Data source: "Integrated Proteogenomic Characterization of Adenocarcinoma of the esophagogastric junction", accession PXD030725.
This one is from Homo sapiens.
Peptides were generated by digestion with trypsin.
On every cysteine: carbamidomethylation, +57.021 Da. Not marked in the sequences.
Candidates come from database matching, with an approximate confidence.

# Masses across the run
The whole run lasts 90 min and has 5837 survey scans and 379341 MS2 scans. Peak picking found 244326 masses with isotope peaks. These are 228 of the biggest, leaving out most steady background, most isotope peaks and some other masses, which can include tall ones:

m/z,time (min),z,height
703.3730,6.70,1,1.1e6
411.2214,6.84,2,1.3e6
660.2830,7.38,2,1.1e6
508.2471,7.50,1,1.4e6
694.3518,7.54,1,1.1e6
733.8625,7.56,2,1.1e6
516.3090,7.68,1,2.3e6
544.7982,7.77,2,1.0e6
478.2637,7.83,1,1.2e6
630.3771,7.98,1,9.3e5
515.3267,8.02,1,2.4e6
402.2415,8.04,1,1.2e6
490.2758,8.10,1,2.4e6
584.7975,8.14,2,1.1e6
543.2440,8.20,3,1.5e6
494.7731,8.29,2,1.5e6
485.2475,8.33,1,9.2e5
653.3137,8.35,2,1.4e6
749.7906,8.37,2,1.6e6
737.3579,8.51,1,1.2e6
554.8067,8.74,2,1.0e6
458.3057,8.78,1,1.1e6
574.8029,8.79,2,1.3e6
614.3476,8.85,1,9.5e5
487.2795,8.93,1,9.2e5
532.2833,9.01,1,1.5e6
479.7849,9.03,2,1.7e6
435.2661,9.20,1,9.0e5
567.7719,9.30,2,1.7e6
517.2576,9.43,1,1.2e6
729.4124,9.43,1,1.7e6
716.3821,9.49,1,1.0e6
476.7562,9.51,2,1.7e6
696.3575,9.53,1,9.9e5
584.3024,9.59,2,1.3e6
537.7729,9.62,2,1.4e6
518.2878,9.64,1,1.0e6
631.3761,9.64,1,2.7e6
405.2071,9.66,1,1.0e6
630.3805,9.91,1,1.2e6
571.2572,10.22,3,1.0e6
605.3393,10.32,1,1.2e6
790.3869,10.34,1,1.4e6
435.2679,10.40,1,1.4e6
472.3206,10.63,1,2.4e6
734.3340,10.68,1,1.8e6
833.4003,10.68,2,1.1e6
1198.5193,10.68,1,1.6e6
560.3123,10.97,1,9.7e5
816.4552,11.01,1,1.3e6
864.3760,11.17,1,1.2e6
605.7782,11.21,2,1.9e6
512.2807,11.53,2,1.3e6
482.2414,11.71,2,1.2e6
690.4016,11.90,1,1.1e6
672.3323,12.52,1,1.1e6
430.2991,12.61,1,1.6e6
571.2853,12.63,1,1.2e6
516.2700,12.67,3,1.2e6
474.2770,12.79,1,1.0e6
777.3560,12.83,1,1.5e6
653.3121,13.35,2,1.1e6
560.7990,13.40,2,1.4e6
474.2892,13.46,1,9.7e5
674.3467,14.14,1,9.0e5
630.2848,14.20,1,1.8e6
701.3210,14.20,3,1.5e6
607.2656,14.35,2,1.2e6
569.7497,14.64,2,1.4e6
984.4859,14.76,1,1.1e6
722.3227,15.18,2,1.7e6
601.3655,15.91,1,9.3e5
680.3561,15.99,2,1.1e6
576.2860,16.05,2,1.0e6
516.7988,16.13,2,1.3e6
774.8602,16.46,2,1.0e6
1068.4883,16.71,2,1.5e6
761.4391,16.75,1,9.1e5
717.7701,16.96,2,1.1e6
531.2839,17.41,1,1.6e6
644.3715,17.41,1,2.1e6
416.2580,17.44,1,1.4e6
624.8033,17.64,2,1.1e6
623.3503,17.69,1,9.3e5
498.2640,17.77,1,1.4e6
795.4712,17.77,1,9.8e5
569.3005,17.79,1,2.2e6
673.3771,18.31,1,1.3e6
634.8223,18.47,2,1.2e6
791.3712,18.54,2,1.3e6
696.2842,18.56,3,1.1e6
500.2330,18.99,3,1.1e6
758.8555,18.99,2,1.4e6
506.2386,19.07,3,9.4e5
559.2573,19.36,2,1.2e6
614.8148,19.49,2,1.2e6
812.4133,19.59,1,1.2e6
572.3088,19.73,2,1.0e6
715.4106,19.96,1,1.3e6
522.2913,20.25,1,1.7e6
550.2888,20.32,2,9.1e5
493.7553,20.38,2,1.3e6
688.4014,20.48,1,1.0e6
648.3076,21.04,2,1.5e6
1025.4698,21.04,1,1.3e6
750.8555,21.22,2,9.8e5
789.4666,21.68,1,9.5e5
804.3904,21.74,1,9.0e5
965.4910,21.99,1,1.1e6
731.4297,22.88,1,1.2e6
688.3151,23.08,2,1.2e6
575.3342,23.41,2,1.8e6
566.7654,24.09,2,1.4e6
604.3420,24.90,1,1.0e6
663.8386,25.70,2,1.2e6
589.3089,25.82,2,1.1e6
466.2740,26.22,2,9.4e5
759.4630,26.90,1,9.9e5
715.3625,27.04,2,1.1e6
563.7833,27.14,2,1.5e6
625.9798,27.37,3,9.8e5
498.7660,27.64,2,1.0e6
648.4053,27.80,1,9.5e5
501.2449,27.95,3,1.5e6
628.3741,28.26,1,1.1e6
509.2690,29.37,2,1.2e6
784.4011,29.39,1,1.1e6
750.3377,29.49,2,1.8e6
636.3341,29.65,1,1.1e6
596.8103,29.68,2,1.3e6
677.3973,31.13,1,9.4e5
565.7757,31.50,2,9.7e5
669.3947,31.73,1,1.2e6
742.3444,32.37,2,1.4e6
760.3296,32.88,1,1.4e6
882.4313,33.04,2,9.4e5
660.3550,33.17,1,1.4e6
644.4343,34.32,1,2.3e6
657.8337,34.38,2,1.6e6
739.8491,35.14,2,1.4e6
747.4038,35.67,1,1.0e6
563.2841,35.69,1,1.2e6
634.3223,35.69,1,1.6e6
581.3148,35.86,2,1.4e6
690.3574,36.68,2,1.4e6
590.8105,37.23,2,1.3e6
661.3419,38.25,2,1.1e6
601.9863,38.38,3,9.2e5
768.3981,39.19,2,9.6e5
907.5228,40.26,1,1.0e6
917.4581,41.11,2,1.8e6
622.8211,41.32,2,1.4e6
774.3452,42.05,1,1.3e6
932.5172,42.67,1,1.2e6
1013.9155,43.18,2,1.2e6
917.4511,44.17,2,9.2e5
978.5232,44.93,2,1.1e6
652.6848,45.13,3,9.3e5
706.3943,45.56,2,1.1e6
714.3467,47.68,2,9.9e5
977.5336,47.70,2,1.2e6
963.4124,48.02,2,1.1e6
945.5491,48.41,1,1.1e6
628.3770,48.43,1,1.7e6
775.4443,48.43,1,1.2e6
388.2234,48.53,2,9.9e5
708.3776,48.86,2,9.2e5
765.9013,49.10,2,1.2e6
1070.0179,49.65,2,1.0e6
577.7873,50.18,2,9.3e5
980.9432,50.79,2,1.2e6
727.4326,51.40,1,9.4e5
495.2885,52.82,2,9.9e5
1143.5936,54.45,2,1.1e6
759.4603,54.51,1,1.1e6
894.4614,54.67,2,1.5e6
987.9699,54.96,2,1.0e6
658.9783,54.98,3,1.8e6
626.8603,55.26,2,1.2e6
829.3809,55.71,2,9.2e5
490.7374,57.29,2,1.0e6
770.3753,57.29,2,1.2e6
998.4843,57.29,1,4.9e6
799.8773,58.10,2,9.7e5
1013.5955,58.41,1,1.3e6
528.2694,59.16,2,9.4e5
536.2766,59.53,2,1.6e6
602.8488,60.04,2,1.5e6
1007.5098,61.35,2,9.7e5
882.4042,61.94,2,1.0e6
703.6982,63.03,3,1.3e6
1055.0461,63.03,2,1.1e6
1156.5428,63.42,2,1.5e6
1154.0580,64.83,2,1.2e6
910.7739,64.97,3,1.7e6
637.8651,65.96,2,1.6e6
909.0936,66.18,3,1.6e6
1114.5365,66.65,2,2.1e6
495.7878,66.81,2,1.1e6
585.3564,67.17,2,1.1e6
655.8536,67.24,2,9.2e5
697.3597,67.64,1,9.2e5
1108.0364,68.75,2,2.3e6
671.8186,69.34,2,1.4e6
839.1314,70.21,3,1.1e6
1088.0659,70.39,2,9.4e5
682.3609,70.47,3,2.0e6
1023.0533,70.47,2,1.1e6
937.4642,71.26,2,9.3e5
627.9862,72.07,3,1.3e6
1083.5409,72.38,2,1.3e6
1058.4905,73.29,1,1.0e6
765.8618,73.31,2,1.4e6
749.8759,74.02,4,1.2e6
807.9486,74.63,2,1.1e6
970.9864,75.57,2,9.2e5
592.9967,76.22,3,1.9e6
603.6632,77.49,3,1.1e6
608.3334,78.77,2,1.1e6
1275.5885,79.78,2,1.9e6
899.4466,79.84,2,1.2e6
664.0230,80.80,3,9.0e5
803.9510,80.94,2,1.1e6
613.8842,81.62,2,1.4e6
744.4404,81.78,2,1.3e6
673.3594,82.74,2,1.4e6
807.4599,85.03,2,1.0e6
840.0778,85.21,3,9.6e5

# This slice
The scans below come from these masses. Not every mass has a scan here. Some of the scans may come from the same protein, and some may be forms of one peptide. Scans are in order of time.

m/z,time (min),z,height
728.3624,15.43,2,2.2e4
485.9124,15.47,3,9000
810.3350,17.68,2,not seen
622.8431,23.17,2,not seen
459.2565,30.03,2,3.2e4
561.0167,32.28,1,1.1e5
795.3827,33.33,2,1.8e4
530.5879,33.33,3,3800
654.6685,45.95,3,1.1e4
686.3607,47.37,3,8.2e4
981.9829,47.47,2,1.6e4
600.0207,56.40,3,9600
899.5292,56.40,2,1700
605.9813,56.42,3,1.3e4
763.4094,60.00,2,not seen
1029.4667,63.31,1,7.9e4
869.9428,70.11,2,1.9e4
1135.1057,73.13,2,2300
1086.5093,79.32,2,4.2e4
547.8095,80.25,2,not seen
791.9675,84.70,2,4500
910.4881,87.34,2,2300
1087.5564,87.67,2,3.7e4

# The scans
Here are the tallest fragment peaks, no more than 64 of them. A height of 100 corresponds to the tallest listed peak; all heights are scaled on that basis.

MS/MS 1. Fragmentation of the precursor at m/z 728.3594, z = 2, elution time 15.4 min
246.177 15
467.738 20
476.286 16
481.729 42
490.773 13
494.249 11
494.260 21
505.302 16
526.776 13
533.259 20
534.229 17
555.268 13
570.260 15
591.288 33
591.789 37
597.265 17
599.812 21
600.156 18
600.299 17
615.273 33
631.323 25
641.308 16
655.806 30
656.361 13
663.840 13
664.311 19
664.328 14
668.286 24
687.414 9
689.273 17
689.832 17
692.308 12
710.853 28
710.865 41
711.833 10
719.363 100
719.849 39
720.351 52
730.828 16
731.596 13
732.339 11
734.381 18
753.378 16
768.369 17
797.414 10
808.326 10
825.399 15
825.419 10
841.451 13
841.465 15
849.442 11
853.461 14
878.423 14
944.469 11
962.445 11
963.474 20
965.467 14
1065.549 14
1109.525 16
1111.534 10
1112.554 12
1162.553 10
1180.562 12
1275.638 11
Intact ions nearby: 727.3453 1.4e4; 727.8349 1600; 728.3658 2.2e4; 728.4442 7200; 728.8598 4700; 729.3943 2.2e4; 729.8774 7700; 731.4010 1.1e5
Peak annotations: b8 2+ (481.729); y8-NH3 2+ (490.773); y4 (494.260); b9 2+ (555.268); b5-H2O (597.265); b5 (615.273); y5 (631.323); y11 2+ (663.840); parent-H2O 2+ (719.363); parent-NH3 2+ (719.849); parent-NH3 2+ isotope (720.351); a7 (797.414); b7 (825.419); y7 (841.451); b8-H2O (944.469); b8 (962.445); b9 (1109.525); b10-H2O (1162.553); b10 (1180.562)
Sequence: EEAERPLHFAEK - 98%
From: Arf-GAP with Rho-GAP domain, ANK repeat and PH domain-containing protein 1 (ARAP1, Q96P48)

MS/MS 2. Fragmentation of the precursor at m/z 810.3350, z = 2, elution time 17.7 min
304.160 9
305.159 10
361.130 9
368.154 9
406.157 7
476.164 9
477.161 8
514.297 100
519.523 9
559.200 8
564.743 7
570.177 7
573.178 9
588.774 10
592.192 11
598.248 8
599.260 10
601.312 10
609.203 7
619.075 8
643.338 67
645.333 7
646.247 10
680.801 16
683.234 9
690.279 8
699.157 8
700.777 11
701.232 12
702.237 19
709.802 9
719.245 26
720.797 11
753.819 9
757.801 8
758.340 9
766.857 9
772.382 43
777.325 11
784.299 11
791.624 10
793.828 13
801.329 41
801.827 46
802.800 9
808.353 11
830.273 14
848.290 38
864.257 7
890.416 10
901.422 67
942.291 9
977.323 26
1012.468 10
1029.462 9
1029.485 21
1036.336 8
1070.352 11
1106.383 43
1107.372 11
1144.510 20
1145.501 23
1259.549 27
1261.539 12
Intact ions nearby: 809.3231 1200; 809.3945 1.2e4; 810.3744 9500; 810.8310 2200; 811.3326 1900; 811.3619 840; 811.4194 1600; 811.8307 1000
Peak annotations: y2 (304.160); b4 (361.130); b5 (476.164); y4 (514.297); b6-H2O (573.178); y5 (643.338); y11 2+ (680.801); b7-H2O (701.232); b7 (719.245); y6 (772.382); parent-H2O 2+ (801.329); parent-NH3 2+ (801.827); b8-H2O (830.273); b8 (848.290); y7 (901.422); b9 (977.323); y8-NH3 (1012.468); y8 (1029.485); b10 (1106.383); y9 (1144.510); y10 (1259.549)
Sequence: DSGTDDQEEEPLER - 99%
From: Ribonuclease H2 subunit C (RNASEH2C, Q8TDP1)

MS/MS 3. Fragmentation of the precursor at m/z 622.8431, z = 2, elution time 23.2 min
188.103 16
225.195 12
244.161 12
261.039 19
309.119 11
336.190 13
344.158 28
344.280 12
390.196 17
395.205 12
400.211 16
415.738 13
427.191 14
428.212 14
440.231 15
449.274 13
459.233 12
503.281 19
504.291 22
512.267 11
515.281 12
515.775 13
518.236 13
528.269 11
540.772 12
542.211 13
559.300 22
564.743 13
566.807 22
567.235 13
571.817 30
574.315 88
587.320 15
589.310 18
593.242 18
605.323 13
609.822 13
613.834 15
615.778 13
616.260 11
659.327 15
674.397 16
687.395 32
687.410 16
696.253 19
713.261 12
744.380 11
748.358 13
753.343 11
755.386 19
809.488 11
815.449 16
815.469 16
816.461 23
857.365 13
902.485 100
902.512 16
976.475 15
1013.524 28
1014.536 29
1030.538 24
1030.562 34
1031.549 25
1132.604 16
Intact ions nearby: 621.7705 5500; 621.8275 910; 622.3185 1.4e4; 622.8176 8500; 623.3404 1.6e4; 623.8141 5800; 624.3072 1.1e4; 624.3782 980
Peak annotations: QSQ internal (344.158); y3 (390.196); ALNE internal (428.212); y4 (503.281); y9 2+ (515.775); y5 (574.315); parent-H2O 2+ (613.834); y6 (687.410); y7 (815.469); y8 (902.485); y9-NH3 (1013.524); y9-NH3 isotope (1014.536); y9 (1030.562)
Sequence: LTQSQIALNEK - 99%
From: Eukaryotic translation initiation factor 3 subunit F (EIF3F, O00303)

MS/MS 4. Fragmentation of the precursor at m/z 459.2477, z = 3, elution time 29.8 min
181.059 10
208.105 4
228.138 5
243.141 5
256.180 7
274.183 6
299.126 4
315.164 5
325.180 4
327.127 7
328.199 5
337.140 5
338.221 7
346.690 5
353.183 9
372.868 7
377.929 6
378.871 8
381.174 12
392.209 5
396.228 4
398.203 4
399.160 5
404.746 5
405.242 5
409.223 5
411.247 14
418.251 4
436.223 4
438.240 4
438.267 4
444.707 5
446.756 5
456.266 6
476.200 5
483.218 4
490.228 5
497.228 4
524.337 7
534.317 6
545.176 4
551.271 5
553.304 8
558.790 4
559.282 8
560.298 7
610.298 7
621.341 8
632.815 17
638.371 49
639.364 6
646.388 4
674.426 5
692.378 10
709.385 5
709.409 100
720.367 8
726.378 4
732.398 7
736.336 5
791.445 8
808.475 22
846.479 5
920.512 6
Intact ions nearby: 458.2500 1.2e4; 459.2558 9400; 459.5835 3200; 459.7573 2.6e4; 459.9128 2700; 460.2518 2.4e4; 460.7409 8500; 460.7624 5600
Peak annotations: y2 (274.183); NTV internal (315.164); y6-NH3 2+ (346.690); b3 (353.183); y7-NH3 2+ (396.228); y7 2+ (404.746); y3 (411.247); y8-NH3 2+ (446.756); y4 (524.337); y5-NH3 (621.341); y5 (638.371); y6-NH3 (692.378); y6 (709.409); b7-H2O (720.367); y7-NH3 (791.445); y7 (808.475)
Sequence: (pyro)-ELQNTVANLHVR - 70%
From: Secretory carrier-associated membrane protein 2 (SCAMP2, O15127), if the peptide is right

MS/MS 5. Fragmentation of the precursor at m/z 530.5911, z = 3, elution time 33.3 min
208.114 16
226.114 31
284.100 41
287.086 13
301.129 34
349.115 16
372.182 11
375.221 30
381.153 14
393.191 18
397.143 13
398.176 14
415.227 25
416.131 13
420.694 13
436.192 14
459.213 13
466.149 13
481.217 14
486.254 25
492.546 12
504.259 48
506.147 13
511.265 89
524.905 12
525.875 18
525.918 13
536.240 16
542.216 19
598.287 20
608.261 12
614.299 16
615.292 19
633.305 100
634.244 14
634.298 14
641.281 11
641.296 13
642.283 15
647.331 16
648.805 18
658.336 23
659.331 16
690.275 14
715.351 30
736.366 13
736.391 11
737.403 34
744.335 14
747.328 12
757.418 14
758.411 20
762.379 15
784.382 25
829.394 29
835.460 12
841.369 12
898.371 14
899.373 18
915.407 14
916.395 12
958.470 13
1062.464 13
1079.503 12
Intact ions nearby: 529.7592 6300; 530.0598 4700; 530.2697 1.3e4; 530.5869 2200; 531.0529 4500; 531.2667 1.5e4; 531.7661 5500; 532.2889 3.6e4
Peak annotations: b2 (301.129); y6-H2O 2+ (372.182); y3 (375.221); b3 (398.176); y4-H2O (486.254); y4 (504.259); b4 (511.265); parent-NH3 3+ (524.905); b10 2+ (608.261); y5-H2O (615.292); y5 (633.305); b5 (658.336); b6 (715.351); y6-NH3 (744.335); b7 (829.394); y8-NH3 (915.407); y9-NH3 (1062.464); y9 (1079.503)
Sequence: YHPLFGNQEELDK - 99%
From: Arf-GAP with Rho-GAP domain, ANK repeat and PH domain-containing protein 1 (ARAP1, Q96P48)

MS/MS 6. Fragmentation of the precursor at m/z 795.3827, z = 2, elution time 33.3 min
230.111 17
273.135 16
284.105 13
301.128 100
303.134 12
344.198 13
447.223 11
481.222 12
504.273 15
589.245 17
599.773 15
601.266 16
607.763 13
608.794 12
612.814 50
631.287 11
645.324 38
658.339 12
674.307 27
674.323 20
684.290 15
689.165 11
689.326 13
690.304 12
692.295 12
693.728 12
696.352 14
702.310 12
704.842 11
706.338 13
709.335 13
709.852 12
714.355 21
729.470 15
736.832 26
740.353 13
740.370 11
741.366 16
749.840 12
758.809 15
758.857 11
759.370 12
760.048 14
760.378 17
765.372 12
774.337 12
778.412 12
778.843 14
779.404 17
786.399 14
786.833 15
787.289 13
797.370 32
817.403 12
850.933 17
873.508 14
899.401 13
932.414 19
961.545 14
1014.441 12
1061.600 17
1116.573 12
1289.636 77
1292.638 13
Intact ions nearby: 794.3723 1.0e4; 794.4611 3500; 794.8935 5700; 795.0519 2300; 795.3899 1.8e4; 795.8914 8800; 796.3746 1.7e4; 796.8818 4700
Peak annotations: a2 (273.135); b2 (301.128); y4 (504.273); b10-NH3 2+ (599.773); y11 2+ (645.324); b5 (658.339); y12-H2O 2+ (704.842); y8 (932.414); y11 (1289.636)
Sequence: YHPLFGNQEELDK - 90%
From: Arf-GAP with Rho-GAP domain, ANK repeat and PH domain-containing protein 1 (ARAP1, Q96P48)

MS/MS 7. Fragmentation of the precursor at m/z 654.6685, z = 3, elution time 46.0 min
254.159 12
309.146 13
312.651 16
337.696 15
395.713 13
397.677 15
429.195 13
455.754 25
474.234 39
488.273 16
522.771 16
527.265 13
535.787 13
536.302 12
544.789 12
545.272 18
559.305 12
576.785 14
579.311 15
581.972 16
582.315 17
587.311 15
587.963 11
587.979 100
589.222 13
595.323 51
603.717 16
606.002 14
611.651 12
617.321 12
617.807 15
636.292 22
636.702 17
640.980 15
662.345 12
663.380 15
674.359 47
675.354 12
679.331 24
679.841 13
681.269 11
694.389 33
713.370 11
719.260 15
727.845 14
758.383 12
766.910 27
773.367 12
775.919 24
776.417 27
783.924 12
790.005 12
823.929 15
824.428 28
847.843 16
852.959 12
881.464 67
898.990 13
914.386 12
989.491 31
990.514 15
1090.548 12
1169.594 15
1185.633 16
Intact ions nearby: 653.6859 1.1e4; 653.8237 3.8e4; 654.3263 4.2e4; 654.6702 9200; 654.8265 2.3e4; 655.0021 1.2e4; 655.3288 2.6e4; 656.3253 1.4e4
Peak annotations: y4 (474.234); y16 3+ (587.979); y12-NH3 2+ (662.345); y6 (674.359); b13-H2O 2+ (679.331); b13-NH3 2+ (679.841); y7-NH3 (758.383); y14-H2O 2+ (766.910); y14 2+ (775.919); y14 2+ isotope (776.417); y15-H2O 2+ (823.929); y15-NH3 2+ (824.428); y16 2+ (881.464); y9 (989.491); y10 (1090.548); b11-H2O (1169.594); y11-H2O (1185.633)
Sequence: EAPNPIHLTVDTSLQNGR - 90%
From: Eukaryotic translation initiation factor 3 subunit F (EIF3F, O00303)

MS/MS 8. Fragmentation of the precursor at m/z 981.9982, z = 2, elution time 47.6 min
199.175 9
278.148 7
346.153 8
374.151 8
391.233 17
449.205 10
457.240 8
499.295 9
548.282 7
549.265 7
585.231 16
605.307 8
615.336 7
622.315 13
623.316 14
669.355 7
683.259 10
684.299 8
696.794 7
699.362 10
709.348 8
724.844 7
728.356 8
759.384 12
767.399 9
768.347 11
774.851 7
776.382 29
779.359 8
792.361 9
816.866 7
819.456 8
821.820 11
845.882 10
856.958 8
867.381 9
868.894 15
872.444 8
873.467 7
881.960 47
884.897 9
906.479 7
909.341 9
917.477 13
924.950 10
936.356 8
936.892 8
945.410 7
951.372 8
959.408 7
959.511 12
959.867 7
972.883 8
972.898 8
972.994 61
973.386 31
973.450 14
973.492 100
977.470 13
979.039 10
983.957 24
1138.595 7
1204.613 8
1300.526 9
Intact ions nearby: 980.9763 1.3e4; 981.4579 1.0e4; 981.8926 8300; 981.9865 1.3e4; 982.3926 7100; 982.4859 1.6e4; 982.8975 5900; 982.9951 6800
Peak annotations: -
Sequence: no reliable match

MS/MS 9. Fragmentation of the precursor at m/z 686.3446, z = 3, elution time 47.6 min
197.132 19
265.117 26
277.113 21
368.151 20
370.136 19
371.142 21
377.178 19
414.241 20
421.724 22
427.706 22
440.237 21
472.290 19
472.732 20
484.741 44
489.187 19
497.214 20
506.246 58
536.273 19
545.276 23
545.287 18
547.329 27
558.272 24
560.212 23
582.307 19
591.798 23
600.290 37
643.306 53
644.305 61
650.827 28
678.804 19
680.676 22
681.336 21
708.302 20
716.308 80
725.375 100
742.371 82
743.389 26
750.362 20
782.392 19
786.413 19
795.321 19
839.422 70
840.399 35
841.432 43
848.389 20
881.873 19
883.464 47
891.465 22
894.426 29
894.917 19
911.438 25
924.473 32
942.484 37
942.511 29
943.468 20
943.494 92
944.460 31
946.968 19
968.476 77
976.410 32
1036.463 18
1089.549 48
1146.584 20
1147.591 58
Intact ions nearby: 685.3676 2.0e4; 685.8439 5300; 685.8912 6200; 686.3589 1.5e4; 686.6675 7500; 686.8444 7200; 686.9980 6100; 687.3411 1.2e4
Peak annotations: b8 2+ (484.741); y4 (506.246); y9-H2O 2+ (536.273); y9 2+ (545.287); b5-H2O (547.329); b9 2+ (558.272); b10-NH3 2+ (600.290); y5 (643.306); parent-NH3 3+ (680.676); b6 (725.375); y6 (742.371); y7 (841.432); a7 (883.464); y15 2+ (894.426); b7 (911.438); y8-H2O (924.473); y8 (942.484); b16-H2O 2+ (946.968); b8 (968.476); y9 (1089.549); y10 (1146.584)
Sequence: LRPPTCWGFTVVHETEK - 99%
From: Arf-GAP with Rho-GAP domain, ANK repeat and PH domain-containing protein 1 (ARAP1, Q96P48)

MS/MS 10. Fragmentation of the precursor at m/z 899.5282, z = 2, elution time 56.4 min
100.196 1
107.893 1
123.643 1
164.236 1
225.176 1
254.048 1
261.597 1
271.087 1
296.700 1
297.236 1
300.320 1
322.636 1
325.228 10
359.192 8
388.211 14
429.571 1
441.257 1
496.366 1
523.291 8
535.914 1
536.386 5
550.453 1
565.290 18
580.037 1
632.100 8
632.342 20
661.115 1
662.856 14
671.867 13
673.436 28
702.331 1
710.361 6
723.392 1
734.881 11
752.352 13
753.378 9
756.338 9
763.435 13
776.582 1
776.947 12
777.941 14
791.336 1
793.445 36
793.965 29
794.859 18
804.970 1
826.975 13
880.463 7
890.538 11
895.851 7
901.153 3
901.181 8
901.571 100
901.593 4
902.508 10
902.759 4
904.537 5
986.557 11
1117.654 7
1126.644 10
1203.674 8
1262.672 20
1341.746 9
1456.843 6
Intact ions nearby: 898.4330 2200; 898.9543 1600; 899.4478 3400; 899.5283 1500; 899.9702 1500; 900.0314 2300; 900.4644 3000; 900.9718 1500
Peak annotations: b5 (536.386); b6 (673.436); b15 2+ (776.947); y15 2+ (793.445); parent-H2O 2+ (890.538); b12 (1203.674); y12 (1262.672)
Sequence: VLPILHGLGTDSHLVVK - 90%
From: Arf-GAP with Rho-GAP domain, ANK repeat and PH domain-containing protein 1 (ARAP1, Q96P48)

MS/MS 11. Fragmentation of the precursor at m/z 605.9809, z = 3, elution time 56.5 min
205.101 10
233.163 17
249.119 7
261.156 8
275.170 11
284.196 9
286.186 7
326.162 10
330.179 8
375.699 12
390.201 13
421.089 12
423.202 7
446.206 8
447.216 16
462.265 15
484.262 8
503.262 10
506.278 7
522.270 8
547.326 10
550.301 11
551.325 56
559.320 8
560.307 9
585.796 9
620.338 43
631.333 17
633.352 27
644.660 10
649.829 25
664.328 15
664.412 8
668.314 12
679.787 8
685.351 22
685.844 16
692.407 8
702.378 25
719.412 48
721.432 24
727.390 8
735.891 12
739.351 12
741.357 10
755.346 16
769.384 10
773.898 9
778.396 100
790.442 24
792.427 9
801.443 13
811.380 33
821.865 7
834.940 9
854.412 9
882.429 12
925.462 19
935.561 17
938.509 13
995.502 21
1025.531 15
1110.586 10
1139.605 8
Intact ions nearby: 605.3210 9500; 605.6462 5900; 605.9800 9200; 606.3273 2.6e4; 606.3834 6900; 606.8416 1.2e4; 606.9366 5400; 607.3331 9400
Peak annotations: a2 (233.163); b2 (261.156); y2 (275.170); b3-H2O (330.179); y3 (390.201); y4 (447.216); y5 (560.307); y6 (631.333); y12 2+ (649.829); y13 2+ (685.351); y7 (702.378); y15-H2O 2+ (769.384); y15 2+ (778.396); y8 (801.443); y16 2+ (834.940); y9 (938.509); y10 (1025.531)
Sequence: FISVACISHVAAIGDQK - 99%
From: Arf-GAP with Rho-GAP domain, ANK repeat and PH domain-containing protein 1 (ARAP1, Q96P48)

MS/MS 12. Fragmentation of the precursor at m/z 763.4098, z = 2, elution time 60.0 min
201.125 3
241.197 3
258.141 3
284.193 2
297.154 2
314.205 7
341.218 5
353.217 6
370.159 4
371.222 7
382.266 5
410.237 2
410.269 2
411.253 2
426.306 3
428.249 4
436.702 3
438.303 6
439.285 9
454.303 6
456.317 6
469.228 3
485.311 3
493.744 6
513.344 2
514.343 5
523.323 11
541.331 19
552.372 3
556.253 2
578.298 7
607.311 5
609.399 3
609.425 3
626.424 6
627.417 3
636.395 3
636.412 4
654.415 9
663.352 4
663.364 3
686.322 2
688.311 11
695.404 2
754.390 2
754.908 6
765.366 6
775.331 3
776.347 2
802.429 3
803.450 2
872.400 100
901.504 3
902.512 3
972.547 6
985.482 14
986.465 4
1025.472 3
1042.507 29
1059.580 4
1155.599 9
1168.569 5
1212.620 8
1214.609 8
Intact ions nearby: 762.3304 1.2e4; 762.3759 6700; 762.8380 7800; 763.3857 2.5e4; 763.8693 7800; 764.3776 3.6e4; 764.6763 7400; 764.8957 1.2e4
Peak annotations: b2 (201.125); b3 (314.205); LGLG internal (341.218); b4-H2O (353.217); b4 (371.222); y8 2+ (436.702); b6-H2O (523.323); b6 (541.331); y4-H2O (556.253); y11 2+ (578.298); a7 (626.424); b7-H2O (636.412); b7 (654.415); y13 2+ (663.352); y6 (688.311); parent-H2O 2+ (754.390); parent-NH3 2+ (754.908); y8 (872.400); y9 (985.482); y10-NH3 (1025.472); y10 (1042.507); y11 (1155.599); y12 (1212.620)
Sequence: SLLGLGLPSGGFHDR - 99%
From: Arf-GAP with Rho-GAP domain, ANK repeat and PH domain-containing protein 1 (ARAP1, Q96P48)

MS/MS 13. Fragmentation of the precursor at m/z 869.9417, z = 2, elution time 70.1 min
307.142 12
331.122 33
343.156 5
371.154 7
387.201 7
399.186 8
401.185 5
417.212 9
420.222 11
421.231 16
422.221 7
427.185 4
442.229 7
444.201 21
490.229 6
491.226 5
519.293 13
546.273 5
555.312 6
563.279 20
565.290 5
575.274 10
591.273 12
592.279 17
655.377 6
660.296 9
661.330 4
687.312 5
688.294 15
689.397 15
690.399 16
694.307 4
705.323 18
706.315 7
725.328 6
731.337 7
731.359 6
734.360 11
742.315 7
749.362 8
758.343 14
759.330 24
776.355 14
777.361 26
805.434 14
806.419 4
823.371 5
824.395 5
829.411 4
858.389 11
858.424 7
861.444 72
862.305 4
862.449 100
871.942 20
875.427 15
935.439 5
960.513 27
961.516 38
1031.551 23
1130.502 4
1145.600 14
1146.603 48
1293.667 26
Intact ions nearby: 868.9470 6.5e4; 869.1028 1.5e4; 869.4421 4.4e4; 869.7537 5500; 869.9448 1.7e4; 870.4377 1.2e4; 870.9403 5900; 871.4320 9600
Peak annotations: -
Sequence: unidentified

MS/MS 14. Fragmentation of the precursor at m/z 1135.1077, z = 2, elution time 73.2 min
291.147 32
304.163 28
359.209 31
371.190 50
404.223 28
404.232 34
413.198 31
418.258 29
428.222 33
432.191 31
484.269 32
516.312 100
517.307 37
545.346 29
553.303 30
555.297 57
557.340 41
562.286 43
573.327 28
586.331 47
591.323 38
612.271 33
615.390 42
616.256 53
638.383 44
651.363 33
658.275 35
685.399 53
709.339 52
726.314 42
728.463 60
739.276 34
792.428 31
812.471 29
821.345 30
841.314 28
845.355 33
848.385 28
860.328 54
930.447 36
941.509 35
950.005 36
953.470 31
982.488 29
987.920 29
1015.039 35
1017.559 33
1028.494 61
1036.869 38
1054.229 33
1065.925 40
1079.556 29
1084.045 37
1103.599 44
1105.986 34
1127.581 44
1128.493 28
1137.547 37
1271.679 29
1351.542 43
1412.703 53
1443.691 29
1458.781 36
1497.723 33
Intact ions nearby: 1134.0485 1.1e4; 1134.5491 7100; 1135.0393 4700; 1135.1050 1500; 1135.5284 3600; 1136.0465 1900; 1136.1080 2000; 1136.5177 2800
Peak annotations: y2 (304.163); b3 (371.190); b4 (484.269); y4 (516.312); b5-H2O (553.303); y10-NH3 2+ (591.323); y5 (615.390); y6 (728.463); y17-NH3 2+ (941.509); y17 2+ (950.005)
Sequence: LQELSIQGDSENQVLVLVER - 90%
From: Arf-GAP with Rho-GAP domain, ANK repeat and PH domain-containing protein 1 (ARAP1, Q96P48)

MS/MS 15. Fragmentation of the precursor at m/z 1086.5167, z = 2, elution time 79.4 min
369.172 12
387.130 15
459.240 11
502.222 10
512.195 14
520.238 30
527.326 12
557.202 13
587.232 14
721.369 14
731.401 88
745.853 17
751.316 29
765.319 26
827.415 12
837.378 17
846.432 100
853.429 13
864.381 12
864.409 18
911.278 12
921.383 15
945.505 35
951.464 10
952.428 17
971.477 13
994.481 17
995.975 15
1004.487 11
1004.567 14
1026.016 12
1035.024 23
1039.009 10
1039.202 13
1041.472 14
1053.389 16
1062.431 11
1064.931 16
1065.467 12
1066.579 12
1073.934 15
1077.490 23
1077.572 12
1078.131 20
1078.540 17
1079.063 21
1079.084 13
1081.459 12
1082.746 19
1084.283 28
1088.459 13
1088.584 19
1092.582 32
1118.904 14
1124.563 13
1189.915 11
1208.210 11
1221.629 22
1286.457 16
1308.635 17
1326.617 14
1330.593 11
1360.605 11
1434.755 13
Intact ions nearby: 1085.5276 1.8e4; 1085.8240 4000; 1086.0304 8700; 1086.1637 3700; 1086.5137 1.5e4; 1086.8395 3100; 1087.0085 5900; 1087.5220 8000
Peak annotations: b5-H2O (502.222); b5 (520.238); y7 (731.401); b7 (751.316); y8 (846.432); b8 (864.381); y9 (945.505); y10 (1092.582); y11 (1221.629); y12 (1308.635); b12 (1326.617)
Sequence: GEAYVCALSEFVDPSSLTAR - 90%
From: Calcium homeostasis modulator protein 2 (CALHM2, Q9HA72)

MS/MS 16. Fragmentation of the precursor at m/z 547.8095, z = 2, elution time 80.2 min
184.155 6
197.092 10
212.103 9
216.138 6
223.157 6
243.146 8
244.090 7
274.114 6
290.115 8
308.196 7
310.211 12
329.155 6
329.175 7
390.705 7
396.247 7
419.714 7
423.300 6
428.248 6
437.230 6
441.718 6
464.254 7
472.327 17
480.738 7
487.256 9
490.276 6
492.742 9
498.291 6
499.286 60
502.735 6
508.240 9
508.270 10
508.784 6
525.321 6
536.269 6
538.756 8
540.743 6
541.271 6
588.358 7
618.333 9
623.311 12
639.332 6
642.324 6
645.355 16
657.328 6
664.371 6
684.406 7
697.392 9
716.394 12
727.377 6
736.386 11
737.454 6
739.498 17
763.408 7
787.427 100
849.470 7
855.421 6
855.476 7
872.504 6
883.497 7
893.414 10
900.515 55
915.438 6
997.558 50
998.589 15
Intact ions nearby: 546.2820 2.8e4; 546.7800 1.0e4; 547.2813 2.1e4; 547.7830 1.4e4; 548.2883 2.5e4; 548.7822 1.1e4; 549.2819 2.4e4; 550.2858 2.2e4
Peak annotations: b3 (308.196); y4 (472.327); y9-H2O 2+ (490.276); y9 2+ (499.286); b5 (508.270); b6 (623.311); PLAEDL internal (639.332); y6 (716.394); b7 (736.386); y7 (787.427); b8 (849.470); y8-NH3 (883.497); y8 (900.515); y9 (997.558)
Sequence: PPLAEDLLAR - 99%
From: Arf-GAP with Rho-GAP domain, ANK repeat and PH domain-containing protein 1 (ARAP1, Q96P48)

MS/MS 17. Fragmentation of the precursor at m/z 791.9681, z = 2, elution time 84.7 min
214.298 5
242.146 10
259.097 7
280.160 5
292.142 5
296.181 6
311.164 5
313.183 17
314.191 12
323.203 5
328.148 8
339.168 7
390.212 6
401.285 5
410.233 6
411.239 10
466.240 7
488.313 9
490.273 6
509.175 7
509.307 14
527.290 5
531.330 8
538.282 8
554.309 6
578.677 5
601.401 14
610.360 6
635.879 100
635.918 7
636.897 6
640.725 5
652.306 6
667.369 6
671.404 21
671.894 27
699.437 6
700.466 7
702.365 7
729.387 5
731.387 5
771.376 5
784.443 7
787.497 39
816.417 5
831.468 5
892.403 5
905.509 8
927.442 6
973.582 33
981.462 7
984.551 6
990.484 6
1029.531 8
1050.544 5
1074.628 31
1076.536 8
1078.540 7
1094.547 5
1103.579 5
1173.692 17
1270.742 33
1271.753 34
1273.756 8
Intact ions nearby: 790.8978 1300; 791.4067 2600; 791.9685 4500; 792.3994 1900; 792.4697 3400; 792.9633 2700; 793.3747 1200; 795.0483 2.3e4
Peak annotations: b3 (242.146); b4 (313.183); y3 (401.285); b5 (410.233); y4 (488.313); b6 (509.307); y5 (601.401); b7 (610.360); y11 2+ (635.879); y12 2+ (671.404); y6 (700.466); y7 (787.497); y8 (973.582); y9 (1074.628); y10 (1173.692); y11 (1270.742); y11 isotope (1271.753)
Sequence: AAVAPVTWSVISLLR - 99%
From: Calcium homeostasis modulator protein 2 (CALHM2, Q9HA72)

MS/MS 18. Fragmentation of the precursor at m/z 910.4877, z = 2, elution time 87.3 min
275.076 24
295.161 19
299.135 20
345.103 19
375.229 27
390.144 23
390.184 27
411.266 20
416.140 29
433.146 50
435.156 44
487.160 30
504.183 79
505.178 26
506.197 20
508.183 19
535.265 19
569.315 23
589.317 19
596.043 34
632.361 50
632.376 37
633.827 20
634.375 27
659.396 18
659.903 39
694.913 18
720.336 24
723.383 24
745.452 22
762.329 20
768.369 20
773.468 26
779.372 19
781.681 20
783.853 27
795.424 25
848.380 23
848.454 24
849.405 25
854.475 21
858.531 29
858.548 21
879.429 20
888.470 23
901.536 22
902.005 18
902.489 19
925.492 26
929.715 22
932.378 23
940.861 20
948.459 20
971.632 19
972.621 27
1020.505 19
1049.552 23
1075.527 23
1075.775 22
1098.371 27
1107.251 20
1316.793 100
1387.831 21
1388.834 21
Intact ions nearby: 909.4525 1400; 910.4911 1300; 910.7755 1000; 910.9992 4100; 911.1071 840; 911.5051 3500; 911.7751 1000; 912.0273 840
Peak annotations: b2 (275.076); CSAA internal (390.144); b4 (433.146); b5-NH3 (487.160); b5 (504.183); y6 (632.376); y7 (745.452); y15 2+ (773.468); y8 (858.548); y9 (971.632); b10 (1075.527); y12 (1316.793); y13 (1387.831); y13 isotope (1388.834)
Sequence: NCSAAPTFLLLSSILGR - 90%
From: Calcium homeostasis modulator protein 2 (CALHM2, Q9HA72)

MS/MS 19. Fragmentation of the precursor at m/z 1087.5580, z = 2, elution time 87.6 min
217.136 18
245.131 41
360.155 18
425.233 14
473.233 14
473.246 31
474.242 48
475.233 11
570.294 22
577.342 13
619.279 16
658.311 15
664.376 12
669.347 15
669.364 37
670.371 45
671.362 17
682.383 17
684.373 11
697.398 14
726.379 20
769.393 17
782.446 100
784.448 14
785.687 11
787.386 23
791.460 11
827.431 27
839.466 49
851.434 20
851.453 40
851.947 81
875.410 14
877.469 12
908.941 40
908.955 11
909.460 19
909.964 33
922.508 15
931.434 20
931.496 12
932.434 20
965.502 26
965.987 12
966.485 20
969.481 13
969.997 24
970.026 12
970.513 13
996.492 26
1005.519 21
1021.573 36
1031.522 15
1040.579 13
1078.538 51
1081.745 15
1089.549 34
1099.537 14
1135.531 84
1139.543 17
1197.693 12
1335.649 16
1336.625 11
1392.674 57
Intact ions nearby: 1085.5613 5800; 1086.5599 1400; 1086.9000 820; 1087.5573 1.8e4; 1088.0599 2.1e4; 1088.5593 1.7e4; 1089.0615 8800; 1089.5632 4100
Peak annotations: -
Sequence: none found

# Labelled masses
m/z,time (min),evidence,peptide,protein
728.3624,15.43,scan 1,EEAERPLHFAEK,ARAP1
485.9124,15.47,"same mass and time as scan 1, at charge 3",EEAERPLHFAEK,ARAP1
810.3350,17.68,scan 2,DSGTDDQEEEPLER,RNASEH2C
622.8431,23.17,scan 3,LTQSQIALNEK,EIF3F
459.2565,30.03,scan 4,(pyro)-ELQNTVANLHVR (uncertain),"SCAMP2, if the peptide is right"
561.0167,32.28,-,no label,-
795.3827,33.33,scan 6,YHPLFGNQEELDK,ARAP1
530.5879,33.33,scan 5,YHPLFGNQEELDK,ARAP1
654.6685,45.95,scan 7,EAPNPIHLTVDTSLQNGR,EIF3F
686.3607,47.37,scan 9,LRPPTCWGFTVVHETEK,ARAP1
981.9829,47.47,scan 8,no label,-
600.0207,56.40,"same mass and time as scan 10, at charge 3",VLPILHGLGTDSHLVVK,ARAP1
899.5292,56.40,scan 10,VLPILHGLGTDSHLVVK,ARAP1
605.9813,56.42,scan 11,FISVACISHVAAIGDQK,ARAP1
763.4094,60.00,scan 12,SLLGLGLPSGGFHDR,ARAP1
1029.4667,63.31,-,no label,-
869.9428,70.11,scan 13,no label,-
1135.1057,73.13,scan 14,LQELSIQGDSENQVLVLVER,ARAP1
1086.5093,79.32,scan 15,GEAYVCALSEFVDPSSLTAR,CALHM2
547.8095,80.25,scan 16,PPLAEDLLAR,ARAP1
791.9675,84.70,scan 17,AAVAPVTWSVISLLR,CALHM2
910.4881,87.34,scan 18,NCSAAPTFLLLSSILGR,CALHM2
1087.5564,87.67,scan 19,no label,-

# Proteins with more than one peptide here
- Scans 1, 5, 6, 9, 10, 11, 12, 14 and 16: 8 peptides of Arf-GAP with Rho-GAP domain, ANK repeat and PH domain-containing protein 1 (ARAP1, Q96P48). These scans cover residues 371-387, 652-664, 851-860, 909-928, 1229-1257, 1288-1302 and 1352-1368 of its 1450 residues.
- Scans 3 and 7: 2 peptides of Eukaryotic translation initiation factor 3 subunit F (EIF3F, O00303). These scans cover residues 193-210 and 343-353 of its 357 residues.
- Scans 15, 17 and 18: 3 peptides of Calcium homeostasis modulator protein 2 (CALHM2, Q9HA72). These scans cover residues 93-144 of its 323 residues.